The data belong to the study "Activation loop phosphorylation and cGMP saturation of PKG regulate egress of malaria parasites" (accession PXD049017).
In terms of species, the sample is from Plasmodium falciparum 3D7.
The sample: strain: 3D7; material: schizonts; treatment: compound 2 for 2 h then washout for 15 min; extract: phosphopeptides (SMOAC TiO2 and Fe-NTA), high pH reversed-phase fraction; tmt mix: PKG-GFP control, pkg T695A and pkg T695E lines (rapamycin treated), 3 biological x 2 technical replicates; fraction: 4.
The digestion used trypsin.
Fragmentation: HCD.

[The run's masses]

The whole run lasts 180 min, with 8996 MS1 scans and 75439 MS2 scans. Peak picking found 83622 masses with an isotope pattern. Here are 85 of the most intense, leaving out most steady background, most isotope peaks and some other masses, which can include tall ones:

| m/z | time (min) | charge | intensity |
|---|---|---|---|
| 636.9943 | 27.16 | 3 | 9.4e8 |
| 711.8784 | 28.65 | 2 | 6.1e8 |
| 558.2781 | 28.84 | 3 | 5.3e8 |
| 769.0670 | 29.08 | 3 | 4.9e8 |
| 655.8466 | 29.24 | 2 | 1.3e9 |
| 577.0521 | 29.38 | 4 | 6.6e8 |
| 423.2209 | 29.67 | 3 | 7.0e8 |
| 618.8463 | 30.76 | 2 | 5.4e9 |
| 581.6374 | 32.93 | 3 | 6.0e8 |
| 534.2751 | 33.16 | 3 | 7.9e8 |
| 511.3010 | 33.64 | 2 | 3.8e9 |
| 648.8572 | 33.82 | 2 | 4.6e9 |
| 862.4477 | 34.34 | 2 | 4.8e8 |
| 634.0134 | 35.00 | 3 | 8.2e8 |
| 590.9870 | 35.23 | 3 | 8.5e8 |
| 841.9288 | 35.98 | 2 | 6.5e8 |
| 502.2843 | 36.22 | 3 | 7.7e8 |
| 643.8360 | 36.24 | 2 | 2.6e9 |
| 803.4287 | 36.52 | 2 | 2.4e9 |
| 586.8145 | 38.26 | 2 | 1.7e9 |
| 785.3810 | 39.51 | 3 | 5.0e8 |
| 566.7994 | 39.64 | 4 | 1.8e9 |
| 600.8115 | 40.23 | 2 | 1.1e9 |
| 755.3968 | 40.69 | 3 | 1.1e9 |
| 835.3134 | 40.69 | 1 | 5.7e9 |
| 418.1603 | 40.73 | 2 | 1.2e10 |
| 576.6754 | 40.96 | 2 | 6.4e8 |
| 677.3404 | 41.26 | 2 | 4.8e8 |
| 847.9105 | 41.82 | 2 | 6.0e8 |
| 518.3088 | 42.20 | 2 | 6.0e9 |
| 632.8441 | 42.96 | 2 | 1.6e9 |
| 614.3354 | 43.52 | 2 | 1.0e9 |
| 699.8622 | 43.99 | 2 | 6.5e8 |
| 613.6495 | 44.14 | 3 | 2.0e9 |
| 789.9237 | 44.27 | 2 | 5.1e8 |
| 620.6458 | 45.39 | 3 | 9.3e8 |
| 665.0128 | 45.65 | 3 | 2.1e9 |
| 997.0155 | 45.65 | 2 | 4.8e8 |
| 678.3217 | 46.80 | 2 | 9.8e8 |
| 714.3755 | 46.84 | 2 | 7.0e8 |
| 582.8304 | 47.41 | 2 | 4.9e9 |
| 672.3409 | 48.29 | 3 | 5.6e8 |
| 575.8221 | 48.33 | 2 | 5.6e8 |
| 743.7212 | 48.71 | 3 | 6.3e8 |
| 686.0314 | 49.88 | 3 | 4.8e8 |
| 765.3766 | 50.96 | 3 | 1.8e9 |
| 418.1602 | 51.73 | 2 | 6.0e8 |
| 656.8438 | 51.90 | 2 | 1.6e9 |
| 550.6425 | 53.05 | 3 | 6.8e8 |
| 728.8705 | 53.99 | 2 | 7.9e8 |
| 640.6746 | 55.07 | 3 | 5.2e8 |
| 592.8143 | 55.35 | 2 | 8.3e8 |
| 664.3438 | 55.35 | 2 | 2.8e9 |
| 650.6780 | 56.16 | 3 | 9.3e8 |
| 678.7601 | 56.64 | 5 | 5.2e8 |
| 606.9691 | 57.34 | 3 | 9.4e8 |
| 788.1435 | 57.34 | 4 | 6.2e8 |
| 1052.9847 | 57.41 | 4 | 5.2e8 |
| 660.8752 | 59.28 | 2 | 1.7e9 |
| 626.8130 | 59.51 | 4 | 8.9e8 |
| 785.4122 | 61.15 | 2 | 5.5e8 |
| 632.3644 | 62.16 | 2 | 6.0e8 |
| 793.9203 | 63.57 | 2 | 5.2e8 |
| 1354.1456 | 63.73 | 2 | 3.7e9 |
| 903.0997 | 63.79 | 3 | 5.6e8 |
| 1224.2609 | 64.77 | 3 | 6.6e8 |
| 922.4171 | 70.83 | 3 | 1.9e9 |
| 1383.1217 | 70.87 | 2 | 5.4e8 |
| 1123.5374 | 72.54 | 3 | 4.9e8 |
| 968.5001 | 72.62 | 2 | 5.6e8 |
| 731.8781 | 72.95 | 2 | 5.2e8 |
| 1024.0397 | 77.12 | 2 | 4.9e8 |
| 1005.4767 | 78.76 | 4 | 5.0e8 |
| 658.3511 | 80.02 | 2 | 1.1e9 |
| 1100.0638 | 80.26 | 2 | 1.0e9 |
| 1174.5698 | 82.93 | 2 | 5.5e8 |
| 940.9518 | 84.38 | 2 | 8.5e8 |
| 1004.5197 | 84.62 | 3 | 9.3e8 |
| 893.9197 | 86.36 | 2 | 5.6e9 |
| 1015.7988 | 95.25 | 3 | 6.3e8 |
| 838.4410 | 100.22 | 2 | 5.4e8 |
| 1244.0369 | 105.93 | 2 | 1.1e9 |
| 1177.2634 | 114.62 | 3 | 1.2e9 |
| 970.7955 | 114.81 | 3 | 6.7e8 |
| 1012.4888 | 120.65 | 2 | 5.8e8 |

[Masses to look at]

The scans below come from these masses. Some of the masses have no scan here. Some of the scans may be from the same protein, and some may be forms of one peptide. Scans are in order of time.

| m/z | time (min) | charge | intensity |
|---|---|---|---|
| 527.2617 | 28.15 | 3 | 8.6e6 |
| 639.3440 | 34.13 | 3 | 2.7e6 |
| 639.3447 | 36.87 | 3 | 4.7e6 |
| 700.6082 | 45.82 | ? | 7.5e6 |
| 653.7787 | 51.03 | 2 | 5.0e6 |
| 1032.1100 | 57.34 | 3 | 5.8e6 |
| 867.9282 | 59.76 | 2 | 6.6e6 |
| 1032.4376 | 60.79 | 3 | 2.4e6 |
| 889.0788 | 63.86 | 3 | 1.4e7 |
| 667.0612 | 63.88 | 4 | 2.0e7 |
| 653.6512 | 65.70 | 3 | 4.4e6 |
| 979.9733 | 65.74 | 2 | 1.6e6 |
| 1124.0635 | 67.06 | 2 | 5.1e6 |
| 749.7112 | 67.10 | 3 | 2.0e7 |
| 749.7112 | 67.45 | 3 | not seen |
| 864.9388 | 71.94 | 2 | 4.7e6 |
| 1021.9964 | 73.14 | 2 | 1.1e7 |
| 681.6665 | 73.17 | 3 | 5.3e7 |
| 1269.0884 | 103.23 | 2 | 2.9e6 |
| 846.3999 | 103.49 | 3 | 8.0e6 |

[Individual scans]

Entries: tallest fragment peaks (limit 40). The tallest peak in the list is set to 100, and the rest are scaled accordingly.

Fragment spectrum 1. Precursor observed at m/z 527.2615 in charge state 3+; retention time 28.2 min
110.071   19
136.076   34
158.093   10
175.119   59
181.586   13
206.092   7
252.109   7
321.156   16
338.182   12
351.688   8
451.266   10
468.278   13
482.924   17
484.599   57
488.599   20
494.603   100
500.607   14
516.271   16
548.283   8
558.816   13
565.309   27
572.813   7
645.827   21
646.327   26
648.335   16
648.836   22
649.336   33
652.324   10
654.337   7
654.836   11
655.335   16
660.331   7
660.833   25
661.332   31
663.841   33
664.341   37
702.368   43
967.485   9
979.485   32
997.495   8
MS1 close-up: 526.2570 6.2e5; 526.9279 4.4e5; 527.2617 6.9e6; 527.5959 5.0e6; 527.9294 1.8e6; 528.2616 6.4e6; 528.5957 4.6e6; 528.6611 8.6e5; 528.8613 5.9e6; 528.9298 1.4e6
Peak labels: 110.07 = imm H, 136.08 = imm Y, 158.09 = y1-NH3, 175.12 = y1, 252.11 = internal HN, 321.16 = y2-NH3, 338.18 = y2, 351.69 = y5^2, 451.27 = y3, 468.28 = b1, 494.60 = precursor-H3PO4^3, 516.27 = b6-H3PO4^2, 548.28 = y4-NH3, 565.31 = y4, 572.81 = b7-H3PO4^2, 702.37 = y5
Assignment: [+304.2071]-YS[+79.9663]SRHNIYR
Probability correct: 60%
Also possible: [+304.2071]-YSS[+79.9663]RHNIYR (prob. 35%)
The doubt is over which residue is modified.
From: Protein serine/threonine kinase-1 (PF3D7_1445400, Q8IL19)

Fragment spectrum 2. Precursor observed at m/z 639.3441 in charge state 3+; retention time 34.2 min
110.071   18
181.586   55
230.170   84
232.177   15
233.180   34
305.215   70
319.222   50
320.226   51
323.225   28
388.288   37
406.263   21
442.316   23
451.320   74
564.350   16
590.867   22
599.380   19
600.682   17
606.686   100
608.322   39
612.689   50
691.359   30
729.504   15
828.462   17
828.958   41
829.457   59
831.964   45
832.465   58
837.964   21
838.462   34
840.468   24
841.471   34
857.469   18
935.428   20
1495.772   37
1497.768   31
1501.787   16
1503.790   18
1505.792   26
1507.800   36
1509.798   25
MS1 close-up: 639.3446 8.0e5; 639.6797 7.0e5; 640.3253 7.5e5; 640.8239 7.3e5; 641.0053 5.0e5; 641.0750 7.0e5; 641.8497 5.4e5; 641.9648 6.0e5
Peak labels: 305.22 = tag ion, 406.26 = b1, 442.32 = y2^2, 451.32 = y1, 564.35 = y4^2, 606.69 = precursor-H3PO4^3, 608.32 = b3, 691.36 = b4-H3PO4, 935.43 = b6-H3PO4
Assignment: [+304.2071]-TSDT[+79.9663]EDK[+304.2071]K[+304.2071]
Probability correct: 95%
Also possible: [+304.2071]-TS[+79.9663]DTEDK[+304.2071]K[+304.2071] (prob. 5%)
The doubt is over which residue is modified.
From: Protein serine/threonine kinase-1 (PF3D7_1445400, Q8IL19)

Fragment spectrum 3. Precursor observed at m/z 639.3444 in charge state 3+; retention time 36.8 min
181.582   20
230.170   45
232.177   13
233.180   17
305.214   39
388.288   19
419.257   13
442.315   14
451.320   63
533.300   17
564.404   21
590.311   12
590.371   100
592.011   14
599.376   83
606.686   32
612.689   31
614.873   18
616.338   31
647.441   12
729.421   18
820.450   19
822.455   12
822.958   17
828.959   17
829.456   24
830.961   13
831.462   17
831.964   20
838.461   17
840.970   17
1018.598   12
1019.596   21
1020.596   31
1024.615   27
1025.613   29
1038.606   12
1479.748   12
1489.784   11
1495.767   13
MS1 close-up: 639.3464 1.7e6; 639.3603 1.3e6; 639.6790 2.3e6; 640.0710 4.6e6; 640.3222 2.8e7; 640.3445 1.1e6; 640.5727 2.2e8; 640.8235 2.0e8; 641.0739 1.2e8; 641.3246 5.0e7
Peak labels: 305.21 = tag ion, 442.32 = y2^2, 451.32 = y1, 590.31 = b3-H3PO4, 606.69 = precursor-H3PO4^3, 614.87 = y5^2
Assignment: [+304.2071]-TS[+79.9663]DTEDK[+304.2071]K[+304.2071]
Probability correct: 50%
Also possible: [+304.2071]-T[+79.9663]SDTEDK[+304.2071]K[+304.2071] (prob. 40%)
The doubt is over which residue is modified.
From: Protein serine/threonine kinase-1 (PF3D7_1445400, Q8IL19)

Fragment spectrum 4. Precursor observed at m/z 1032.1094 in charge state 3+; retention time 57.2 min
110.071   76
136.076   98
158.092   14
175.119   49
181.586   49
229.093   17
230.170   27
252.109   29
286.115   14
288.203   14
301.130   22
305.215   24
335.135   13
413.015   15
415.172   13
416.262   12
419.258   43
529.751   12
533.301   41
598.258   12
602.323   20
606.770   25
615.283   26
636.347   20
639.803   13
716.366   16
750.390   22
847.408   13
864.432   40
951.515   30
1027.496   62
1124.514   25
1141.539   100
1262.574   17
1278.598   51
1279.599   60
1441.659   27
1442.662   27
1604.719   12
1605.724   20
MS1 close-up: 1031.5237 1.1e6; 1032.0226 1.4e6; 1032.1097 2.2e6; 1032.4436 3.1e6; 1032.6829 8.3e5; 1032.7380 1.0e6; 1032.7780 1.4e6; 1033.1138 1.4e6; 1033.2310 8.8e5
Peak labels: 110.07 = imm H, 136.08 = imm Y, 158.09 = y1-NH3, 175.12 = y1, 229.09 = internal NN, 252.11 = internal HN, 286.12 = internal NNG, 288.20 = y2, 301.13 = internal YH, 305.22 = tag ion, 335.14 = internal NGY, 415.17 = internal YHN, 416.26 = y3, 419.26 = b1, 533.30 = b2, 602.32 = b3-H3PO4, 636.35 = y5, 639.80 = y10^2, 716.37 = b4-H3PO4, 750.39 = y6, 847.41 = y7-NH3, 864.43 = y7, 1027.50 = y8, 1124.51 = y9-NH3, 1141.54 = y9, 1278.60 = y10, 1279.60 = y10+i, 1441.66 = y11, 1442.66 = y11+i, 1604.72 = y12, 1605.72 = y12+i
Assignment: [+304.2071]-NNS[+79.9663]NNNNNGYYYHNYNNGYQIR
Probability correct: 99%
Also possible: none close
From: Protein serine/threonine kinase-1 (PF3D7_1445400, Q8IL19)

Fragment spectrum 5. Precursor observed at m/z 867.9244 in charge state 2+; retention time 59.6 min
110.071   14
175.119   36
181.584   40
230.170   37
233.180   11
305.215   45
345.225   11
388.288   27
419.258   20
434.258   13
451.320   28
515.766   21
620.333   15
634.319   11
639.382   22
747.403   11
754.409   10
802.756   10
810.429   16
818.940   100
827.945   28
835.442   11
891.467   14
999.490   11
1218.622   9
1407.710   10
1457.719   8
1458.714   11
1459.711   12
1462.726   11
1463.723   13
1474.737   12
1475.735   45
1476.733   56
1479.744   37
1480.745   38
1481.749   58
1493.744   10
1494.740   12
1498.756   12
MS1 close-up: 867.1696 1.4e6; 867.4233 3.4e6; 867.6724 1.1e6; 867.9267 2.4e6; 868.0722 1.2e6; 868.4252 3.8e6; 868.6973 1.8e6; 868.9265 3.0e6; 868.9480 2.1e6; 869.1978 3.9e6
Peak labels: 175.12 = y1, 305.22 = tag ion, 345.23 = y3, 419.26 = b1, 620.33 = b3, 818.94 = precursor-H3PO4^2, 835.44 = y7, 1218.62 = y11-H3PO4
Assignment: [+304.2071]-NSNLS[+79.9663]NNYVAVR
Probability correct: 90%
Also possible: none close
From: Protein serine/threonine kinase-1 (PF3D7_1445400, Q8IL19)

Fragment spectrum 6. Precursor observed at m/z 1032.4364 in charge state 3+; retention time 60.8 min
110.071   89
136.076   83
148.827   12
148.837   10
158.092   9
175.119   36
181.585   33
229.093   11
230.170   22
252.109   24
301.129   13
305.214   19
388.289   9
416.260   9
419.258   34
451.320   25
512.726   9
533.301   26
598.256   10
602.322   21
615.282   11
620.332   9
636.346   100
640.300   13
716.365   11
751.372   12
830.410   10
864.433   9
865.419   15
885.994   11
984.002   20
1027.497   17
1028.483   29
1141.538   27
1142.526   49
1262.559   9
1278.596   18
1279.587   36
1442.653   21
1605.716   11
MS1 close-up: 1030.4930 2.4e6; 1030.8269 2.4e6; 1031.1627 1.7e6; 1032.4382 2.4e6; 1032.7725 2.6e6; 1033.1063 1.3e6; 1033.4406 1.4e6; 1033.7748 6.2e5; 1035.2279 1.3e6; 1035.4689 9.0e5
Against scan 4, this peptide measures about 0.98 Da heavier. Shared peaks include scan 4's b1, b2, y1, y3 and y5. Moved by the same mass: scan 4's y6 to 751.37, y7 to 865.42, y8 to 1028.48, y9 to 1142.53, y10 to 1279.59.
Peak labels: 110.07 = imm H, 136.08 = imm Y, 158.09 = y1-NH3, 175.12 = y1, 229.09 = internal NN, 252.11 = internal HN, 301.13 = internal YH, 305.21 = tag ion, 416.26 = y3, 419.26 = b1, 533.30 = b2, 602.32 = b3-H2O, 620.33 = b3, 636.35 = y5, 640.30 = y10^2, 716.37 = b4-H2O, 751.37 = y6, 830.41 = b5-H2O, 865.42 = y7, 1028.48 = y8, 1142.53 = y9, 1262.56 = y10-NH3, 1279.59 = y10, 1442.65 = y11, 1605.72 = y12
Assignment: [+304.2071]-NNSNNNNNGY[+79.9663]YYHNYNN[+0.9840]GYQIR
Probability correct: 90%
Also possible: none close
From: Protein serine/threonine kinase-1 (PF3D7_1445400, Q8IL19)

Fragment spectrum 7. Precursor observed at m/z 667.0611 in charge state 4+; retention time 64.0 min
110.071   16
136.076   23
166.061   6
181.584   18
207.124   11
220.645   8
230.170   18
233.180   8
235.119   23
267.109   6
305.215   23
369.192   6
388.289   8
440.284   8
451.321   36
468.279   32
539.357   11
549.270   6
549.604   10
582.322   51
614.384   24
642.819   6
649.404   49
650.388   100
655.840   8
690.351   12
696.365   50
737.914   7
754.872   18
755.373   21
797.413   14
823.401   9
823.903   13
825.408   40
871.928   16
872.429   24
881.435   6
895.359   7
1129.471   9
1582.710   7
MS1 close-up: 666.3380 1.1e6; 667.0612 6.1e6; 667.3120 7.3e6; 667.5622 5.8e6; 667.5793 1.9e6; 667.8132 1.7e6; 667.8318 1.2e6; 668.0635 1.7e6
Peak labels: 110.07 = imm H, 136.08 = imm Y, 207.12 = internal PH-CO, 235.12 = internal PH, 267.11 = internal HE, 305.22 = tag ion, 440.28 = a1, 451.32 = y1, 468.28 = b1, 582.32 = b2, 614.38 = y2, 655.84 = y7^2, 690.35 = y8-H3PO4^2, 696.37 = b3, 754.87 = y9-H3PO4^2, 755.37 = y9-H3PO4^2+i, 797.41 = a4, 823.40 = y10-H3PO4^2, 823.90 = y10-H3PO4^2+i, 825.41 = b4, 871.93 = y11-H3PO4^2, 872.43 = y11-H3PO4^2+i
Assignment: [+304.2071]-YNNEPHES[+79.9663]FRDYDYK[+304.2071]
Probability correct: 99%
Also possible: none close
From: Protein serine/threonine kinase-1 (PF3D7_1445400, Q8IL19)

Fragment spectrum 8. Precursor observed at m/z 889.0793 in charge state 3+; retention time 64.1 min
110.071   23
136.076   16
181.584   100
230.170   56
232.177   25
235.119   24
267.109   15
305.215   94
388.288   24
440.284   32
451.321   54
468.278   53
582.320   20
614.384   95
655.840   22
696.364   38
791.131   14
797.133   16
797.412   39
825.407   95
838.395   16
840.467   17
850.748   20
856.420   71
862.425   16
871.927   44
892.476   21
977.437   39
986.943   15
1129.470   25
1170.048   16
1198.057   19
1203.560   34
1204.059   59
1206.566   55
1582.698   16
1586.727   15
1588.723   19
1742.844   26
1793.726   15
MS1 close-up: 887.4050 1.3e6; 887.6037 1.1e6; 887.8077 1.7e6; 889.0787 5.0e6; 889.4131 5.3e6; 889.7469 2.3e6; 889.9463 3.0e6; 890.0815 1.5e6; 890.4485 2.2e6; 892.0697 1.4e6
The same neutral mass as scan 7, in a different charge state and at about the same time. Shared peaks include scan 7's b1, b2, b3, b4, y1, y2 and y7^2.
Peak labels: 110.07 = imm H, 136.08 = imm Y, 235.12 = internal PH, 267.11 = internal HE, 305.22 = tag ion, 440.28 = a1, 451.32 = y1, 468.28 = b1, 582.32 = b2, 614.38 = y2, 655.84 = y7^2, 696.36 = b3, 797.41 = a4, 825.41 = b4, 838.40 = b11-H3PO4^2, 856.42 = precursor-H3PO4^3, 871.93 = y11-H3PO4^2, 892.48 = y4, 977.44 = b13-H3PO4^2, 1742.84 = y11-H3PO4
Assignment: [+304.2071]-YNNEPHES[+79.9663]FRDYDYK[+304.2071]
Probability correct: 99%
Also possible: none close
From: Protein serine/threonine kinase-1 (PF3D7_1445400, Q8IL19)

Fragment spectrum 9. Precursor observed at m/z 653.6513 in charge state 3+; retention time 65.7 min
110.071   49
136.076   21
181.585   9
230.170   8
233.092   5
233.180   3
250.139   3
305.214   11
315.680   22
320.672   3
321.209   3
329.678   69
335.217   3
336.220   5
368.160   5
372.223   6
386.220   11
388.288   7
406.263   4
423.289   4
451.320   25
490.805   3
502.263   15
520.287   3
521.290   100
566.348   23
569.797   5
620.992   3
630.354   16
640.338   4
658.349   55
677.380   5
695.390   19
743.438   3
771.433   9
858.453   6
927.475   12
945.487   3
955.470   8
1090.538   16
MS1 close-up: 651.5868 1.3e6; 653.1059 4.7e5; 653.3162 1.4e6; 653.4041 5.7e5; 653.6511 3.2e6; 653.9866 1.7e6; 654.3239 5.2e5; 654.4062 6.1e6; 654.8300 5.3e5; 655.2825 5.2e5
Peak labels: 110.07 = imm H, 136.08 = imm Y, 305.21 = tag ion, 320.67 = b3-H2O^2, 329.68 = b3^2, 386.22 = b4^2, 406.26 = b1, 451.32 = y1, 502.26 = b6-H3PO4^2, 521.29 = b2, 566.35 = y2, 620.99 = precursor-H3PO4^3, 630.35 = a3, 640.34 = b3-H2O, 658.35 = b3, 677.38 = y3-H2O, 695.39 = y3, 743.44 = a4, 771.43 = b4, 858.45 = y4, 927.48 = y5-H3PO4, 1090.54 = y6-H3PO4
Assignment: [+304.2071]-TDHLYS[+79.9663]YEDK[+304.2071]
Probability correct: 99%
Also possible: none close
From: Protein serine/threonine kinase-1 (PF3D7_1445400, Q8IL19)

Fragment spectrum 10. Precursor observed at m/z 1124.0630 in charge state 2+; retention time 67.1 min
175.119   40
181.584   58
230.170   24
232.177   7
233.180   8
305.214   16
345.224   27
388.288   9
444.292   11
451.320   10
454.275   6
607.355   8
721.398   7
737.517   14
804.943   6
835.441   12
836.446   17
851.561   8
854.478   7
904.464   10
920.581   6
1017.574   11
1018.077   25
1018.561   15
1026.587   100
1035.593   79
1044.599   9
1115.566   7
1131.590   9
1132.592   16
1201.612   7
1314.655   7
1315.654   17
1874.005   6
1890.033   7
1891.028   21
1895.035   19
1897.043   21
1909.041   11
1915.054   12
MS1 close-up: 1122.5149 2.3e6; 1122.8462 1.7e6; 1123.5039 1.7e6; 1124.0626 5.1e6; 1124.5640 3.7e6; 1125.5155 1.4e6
Against scan 5, this peptide measures about 512.28 Da heavier. Shared peaks include scan 5's y1, y3 and y7. Moved by the same mass: scan 5's b3 to 1132.59 (b4 here).
Peak labels: 175.12 = y1, 305.21 = tag ion, 345.22 = y3, 444.29 = y4, 607.36 = y5, 721.40 = y6, 737.52 = b1, 835.44 = y7, 851.56 = b2, 904.46 = y8-H3PO4, 920.58 = b3-H3PO4, 1018.56 = b3, 1131.59 = y10-H3PO4, 1132.59 = b4
Assignment: [+304.2071]-K[+304.2071]NS[+79.9663]NLS[+79.9663]NNYVAVR
Probability correct: 99%
Also possible: none close
From: Protein serine/threonine kinase-1 (PF3D7_1445400, Q8IL19)

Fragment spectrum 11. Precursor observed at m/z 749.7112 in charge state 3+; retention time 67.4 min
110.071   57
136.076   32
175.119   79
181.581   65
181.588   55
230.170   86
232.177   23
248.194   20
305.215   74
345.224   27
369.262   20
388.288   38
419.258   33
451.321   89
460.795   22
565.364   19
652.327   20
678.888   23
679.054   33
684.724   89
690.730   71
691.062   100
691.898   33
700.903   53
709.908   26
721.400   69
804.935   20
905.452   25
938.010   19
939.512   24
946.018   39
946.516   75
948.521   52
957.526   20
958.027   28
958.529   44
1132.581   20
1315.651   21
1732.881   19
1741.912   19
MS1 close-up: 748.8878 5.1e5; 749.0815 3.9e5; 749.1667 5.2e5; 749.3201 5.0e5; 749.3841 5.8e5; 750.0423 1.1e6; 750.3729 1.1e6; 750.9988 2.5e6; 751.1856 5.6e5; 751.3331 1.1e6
The same neutral mass as scan 10, in a different charge state and at about the same time. Recurring here: scan 10's y1, y3 and y6.
Peak labels: 136.08 = imm Y, 175.12 = y1, 305.22 = tag ion, 345.22 = y3, 369.26 = b1^2, 460.80 = b3-H3PO4^2, 721.40 = y6
Assignment: [+304.2071]-K[+304.2071]NS[+79.9663]NLS[+79.9663]NNYVAVR
Probability correct: 98%
Also possible: none close
From: Protein serine/threonine kinase-1 (PF3D7_1445400, Q8IL19)

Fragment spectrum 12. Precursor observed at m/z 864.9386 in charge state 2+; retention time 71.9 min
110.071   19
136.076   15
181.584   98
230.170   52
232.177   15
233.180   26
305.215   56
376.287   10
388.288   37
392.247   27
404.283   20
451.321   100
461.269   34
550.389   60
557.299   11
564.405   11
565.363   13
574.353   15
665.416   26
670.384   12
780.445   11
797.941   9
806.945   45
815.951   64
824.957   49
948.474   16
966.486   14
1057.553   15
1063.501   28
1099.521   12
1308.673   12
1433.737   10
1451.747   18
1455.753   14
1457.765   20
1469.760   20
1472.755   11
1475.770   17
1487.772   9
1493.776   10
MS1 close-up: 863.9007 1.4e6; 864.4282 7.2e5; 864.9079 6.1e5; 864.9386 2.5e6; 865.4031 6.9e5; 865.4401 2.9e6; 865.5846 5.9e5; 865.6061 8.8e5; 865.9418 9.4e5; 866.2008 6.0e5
Peak labels: 136.08 = imm Y, 305.22 = tag ion, 392.25 = b1, 451.32 = y1, 461.27 = b2-H3PO4, 550.39 = y2, 574.35 = b3-H3PO4, 665.42 = y3, 780.45 = y4, 815.95 = precursor-H3PO4^2, 966.49 = b6-H3PO4, 1057.55 = y6
Assignment: [+304.2071]-SS[+79.9663]INYDDVK[+304.2071]
Probability correct: 98%
Also possible: none close
From: Protein serine/threonine kinase-1 (PF3D7_1445400, Q8IL19)

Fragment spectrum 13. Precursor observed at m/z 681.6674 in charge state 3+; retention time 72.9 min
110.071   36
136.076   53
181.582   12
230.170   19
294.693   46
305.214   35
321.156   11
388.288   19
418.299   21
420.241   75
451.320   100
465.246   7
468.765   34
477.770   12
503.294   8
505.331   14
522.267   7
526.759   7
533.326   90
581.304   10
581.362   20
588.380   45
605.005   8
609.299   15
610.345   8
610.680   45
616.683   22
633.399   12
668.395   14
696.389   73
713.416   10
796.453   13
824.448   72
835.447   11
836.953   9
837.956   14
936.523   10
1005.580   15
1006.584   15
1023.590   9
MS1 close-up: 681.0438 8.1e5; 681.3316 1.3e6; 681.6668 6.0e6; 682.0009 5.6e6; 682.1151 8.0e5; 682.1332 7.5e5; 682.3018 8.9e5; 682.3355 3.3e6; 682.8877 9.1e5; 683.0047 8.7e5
Peak labels: 110.07 = imm H, 136.08 = imm Y, 294.69 = y2^2, 305.21 = tag ion, 420.24 = b1, 451.32 = y1, 505.33 = a2, 533.33 = b2, 588.38 = y2, 668.40 = a3, 696.39 = b3, 796.45 = a4, 824.45 = b4
Assignment: [+304.2071]-DIYQPSS[+79.9663]S[+79.9663]LHK[+304.2071]
Probability correct: 35%
Also possible: [+304.2071]-DIYQPS[+79.9663]S[+79.9663]SLHK[+304.2071] (prob. 35%); [+304.2071]-DIYQPS[+79.9663]SS[+79.9663]LHK[+304.2071] (prob. 25%)
The doubt is over which residue is modified.
From: Protein serine/threonine kinase-1 (PF3D7_1445400, Q8IL19)

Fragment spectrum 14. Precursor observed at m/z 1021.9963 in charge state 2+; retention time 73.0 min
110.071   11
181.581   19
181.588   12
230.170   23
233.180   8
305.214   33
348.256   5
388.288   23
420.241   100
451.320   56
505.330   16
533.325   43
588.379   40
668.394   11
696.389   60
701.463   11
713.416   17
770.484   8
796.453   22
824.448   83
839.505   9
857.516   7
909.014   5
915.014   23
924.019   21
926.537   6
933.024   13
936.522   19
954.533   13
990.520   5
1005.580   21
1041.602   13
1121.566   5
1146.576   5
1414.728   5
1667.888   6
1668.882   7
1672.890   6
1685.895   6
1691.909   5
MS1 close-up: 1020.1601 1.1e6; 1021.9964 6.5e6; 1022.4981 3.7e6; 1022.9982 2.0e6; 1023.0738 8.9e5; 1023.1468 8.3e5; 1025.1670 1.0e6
Peak labels: 110.07 = imm H, 305.21 = tag ion, 420.24 = b1, 451.32 = y1, 505.33 = a2, 533.33 = b2, 588.38 = y2, 668.39 = a3, 696.39 = b3, 701.46 = y3, 770.48 = y4-H3PO4, 796.45 = a4, 824.45 = b4, 857.52 = y5-H3PO4, 990.52 = b6-H3PO4, 1121.57 = y7-H3PO4
Assignment: [+304.2071]-DIYQPS[+79.9663]SS[+79.9663]LHK[+304.2071]
Probability correct: 85%
Also possible: [+304.2071]-DIYQPS[+79.9663]S[+79.9663]SLHK[+304.2071] (prob. 15%)
The doubt is over which residue is modified.
From: Protein serine/threonine kinase-1 (PF3D7_1445400, Q8IL19)

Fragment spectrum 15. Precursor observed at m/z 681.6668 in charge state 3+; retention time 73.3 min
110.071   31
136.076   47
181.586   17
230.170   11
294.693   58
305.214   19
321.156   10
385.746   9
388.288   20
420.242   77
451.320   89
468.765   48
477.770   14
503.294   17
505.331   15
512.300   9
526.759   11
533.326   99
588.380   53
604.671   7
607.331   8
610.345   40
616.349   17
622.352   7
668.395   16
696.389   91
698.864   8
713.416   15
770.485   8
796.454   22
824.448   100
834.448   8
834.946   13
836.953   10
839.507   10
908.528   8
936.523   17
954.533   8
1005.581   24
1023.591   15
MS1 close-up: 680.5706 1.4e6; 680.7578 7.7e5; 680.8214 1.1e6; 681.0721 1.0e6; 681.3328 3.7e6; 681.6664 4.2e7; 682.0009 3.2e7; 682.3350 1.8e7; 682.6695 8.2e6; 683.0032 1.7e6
Same neutral mass as scan 14, in a different charge state and at about the same time. A modification may sit on another residue here, which would move the fragments between the two sites. Shared peaks include scan 14's b1, b2, b3, b4, y1 and y2.
Peak labels: 110.07 = imm H, 136.08 = imm Y, 294.69 = y2^2, 305.21 = tag ion, 385.75 = y4-H3PO4^2, 420.24 = b1, 451.32 = y1, 505.33 = a2, 533.33 = b2, 588.38 = y2, 668.40 = a3, 696.39 = b3, 770.49 = y4-H3PO4, 796.45 = a4, 824.45 = b4
Assignment: [+304.2071]-DIYQPSS[+79.9663]S[+79.9663]LHK[+304.2071]
Probability correct: 70%
Also possible: [+304.2071]-DIYQPS[+79.9663]SS[+79.9663]LHK[+304.2071] (prob. 25%)
The doubt is over which residue is modified.
From: Protein serine/threonine kinase-1 (PF3D7_1445400, Q8IL19)

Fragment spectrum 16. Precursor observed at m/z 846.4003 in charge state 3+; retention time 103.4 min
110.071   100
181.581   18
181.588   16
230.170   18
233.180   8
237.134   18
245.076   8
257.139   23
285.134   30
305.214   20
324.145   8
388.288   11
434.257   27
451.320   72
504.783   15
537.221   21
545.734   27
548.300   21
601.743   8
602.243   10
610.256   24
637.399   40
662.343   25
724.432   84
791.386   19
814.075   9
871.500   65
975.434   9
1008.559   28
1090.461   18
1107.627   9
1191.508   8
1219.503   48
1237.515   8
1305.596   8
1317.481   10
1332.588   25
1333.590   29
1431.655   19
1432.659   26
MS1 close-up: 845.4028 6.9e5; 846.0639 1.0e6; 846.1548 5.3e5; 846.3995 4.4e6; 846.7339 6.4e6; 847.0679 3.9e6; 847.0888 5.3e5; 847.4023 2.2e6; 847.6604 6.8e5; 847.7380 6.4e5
Peak labels: 110.07 = imm H, 237.13 = internal VH, 245.08 = internal DE, 257.14 = internal HF-CO, 285.13 = internal HF, 305.21 = tag ion, 434.26 = b1, 451.32 = y1, 504.78 = y5^2, 548.30 = b2, 637.40 = y2, 662.34 = b3, 724.43 = y3, 791.39 = b4, 871.50 = y4, 975.43 = b6-H3PO4, 1008.56 = y5, 1090.46 = b7-H3PO4, 1107.63 = y6, 1219.50 = b8-H3PO4, 1317.48 = b8, 1332.59 = b9-H3PO4, 1333.59 = b9-H3PO4+i, 1431.66 = b10-H3PO4, 1432.66 = b10-H3PO4+i
Assignment: [+304.2071]-ENNES[+79.9663]DDEIVHFSWK[+304.2071]
Probability correct: 99%
Also possible: none close
From: Protein serine/threonine kinase-1 (PF3D7_1445400, Q8IL19)

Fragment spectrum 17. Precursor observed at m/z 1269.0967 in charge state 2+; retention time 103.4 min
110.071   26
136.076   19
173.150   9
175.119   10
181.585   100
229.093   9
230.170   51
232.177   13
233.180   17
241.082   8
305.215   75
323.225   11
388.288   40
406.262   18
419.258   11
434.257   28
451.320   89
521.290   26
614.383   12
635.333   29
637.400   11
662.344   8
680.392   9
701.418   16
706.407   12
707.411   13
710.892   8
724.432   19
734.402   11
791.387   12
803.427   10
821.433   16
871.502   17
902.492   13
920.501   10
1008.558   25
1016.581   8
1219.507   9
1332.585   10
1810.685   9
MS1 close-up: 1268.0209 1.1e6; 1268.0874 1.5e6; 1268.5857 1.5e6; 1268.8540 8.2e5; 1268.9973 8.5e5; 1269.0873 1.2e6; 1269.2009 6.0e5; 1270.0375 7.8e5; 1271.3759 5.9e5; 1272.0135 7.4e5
The same neutral mass as scan 16, at another charge and at about the same time. Recurring here: scan 16's b1, b3, b4, y1, y2, y3, y4 and y5.
Peak labels: 110.07 = imm H, 305.22 = tag ion, 406.26 = a1, 434.26 = b1, 451.32 = y1, 637.40 = y2, 662.34 = b3, 707.41 = y3-NH3, 724.43 = y3, 791.39 = b4, 871.50 = y4, 1008.56 = y5, 1219.51 = b8-H3PO4, 1332.59 = b9-H3PO4
Assignment: [+304.2071]-ENNES[+79.9663]DDEIVHFSWK[+304.2071]
Probability correct: 99%
Also possible: none close
From: Protein serine/threonine kinase-1 (PF3D7_1445400, Q8IL19)

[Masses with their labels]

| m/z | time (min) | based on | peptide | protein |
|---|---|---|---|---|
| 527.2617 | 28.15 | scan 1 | [+304.2071]-YS[+79.9663]SRHNIYR (site uncertain) | Protein serine/threonine kinase-1 (Q8IL19) |
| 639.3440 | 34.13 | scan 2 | [+304.2071]-TSDT[+79.9663]EDK[+304.2071]K[+304.2071] (site uncertain) | Protein serine/threonine kinase-1 (Q8IL19) |
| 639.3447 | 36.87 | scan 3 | [+304.2071]-TS[+79.9663]DTEDK[+304.2071]K[+304.2071] (site uncertain) | Protein serine/threonine kinase-1 (Q8IL19) |
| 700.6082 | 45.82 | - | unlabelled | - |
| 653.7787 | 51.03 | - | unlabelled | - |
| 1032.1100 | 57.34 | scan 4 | [+304.2071]-NNS[+79.9663]NNNNNGYYYHNYNNGYQIR | Protein serine/threonine kinase-1 (Q8IL19) |
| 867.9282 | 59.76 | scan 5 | [+304.2071]-NSNLS[+79.9663]NNYVAVR | Protein serine/threonine kinase-1 (Q8IL19) |
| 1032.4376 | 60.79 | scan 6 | [+304.2071]-NNSNNNNNGY[+79.9663]YYHNYNN[+0.9840]GYQIR | Protein serine/threonine kinase-1 (Q8IL19) |
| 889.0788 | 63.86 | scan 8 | [+304.2071]-YNNEPHES[+79.9663]FRDYDYK[+304.2071] | Protein serine/threonine kinase-1 (Q8IL19) |
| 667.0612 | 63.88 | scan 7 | [+304.2071]-YNNEPHES[+79.9663]FRDYDYK[+304.2071] | Protein serine/threonine kinase-1 (Q8IL19) |
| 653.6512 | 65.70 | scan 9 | [+304.2071]-TDHLYS[+79.9663]YEDK[+304.2071] | Protein serine/threonine kinase-1 (Q8IL19) |
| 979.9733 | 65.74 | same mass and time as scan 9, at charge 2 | [+304.2071]-TDHLYS[+79.9663]YEDK[+304.2071] | Protein serine/threonine kinase-1 (Q8IL19) |
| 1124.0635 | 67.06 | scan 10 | [+304.2071]-K[+304.2071]NS[+79.9663]NLS[+79.9663]NNYVAVR | Protein serine/threonine kinase-1 (Q8IL19) |
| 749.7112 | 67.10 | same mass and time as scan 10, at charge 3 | [+304.2071]-K[+304.2071]NS[+79.9663]NLS[+79.9663]NNYVAVR | Protein serine/threonine kinase-1 (Q8IL19) |
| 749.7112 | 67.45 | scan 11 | [+304.2071]-K[+304.2071]NS[+79.9663]NLS[+79.9663]NNYVAVR | Protein serine/threonine kinase-1 (Q8IL19) |
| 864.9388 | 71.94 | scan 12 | [+304.2071]-SS[+79.9663]INYDDVK[+304.2071] | Protein serine/threonine kinase-1 (Q8IL19) |
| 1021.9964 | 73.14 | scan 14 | [+304.2071]-DIYQPS[+79.9663]SS[+79.9663]LHK[+304.2071] (site uncertain) | Protein serine/threonine kinase-1 (Q8IL19) |
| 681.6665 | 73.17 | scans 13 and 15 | [+304.2071]-DIYQPSS[+79.9663]S[+79.9663]LHK[+304.2071] (site uncertain) | Protein serine/threonine kinase-1 (Q8IL19) |
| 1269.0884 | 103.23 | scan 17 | [+304.2071]-ENNES[+79.9663]DDEIVHFSWK[+304.2071] | Protein serine/threonine kinase-1 (Q8IL19) |
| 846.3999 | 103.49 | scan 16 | [+304.2071]-ENNES[+79.9663]DDEIVHFSWK[+304.2071] | Protein serine/threonine kinase-1 (Q8IL19) |

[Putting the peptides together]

- Scans 1, 2, 3, 4, 5, 6, 7, 8, 9, 10, 11, 12, 13, 14, 15, 16 and 17: 10 peptides of Protein serine/threonine kinase-1 (PF3D7_1445400, Q8IL19). These scans cover residues 55-76, 101-115, 235-243, 264-274, 299-308, 384-392, 434-446, 512-519 and 529-543 of its 881 residues.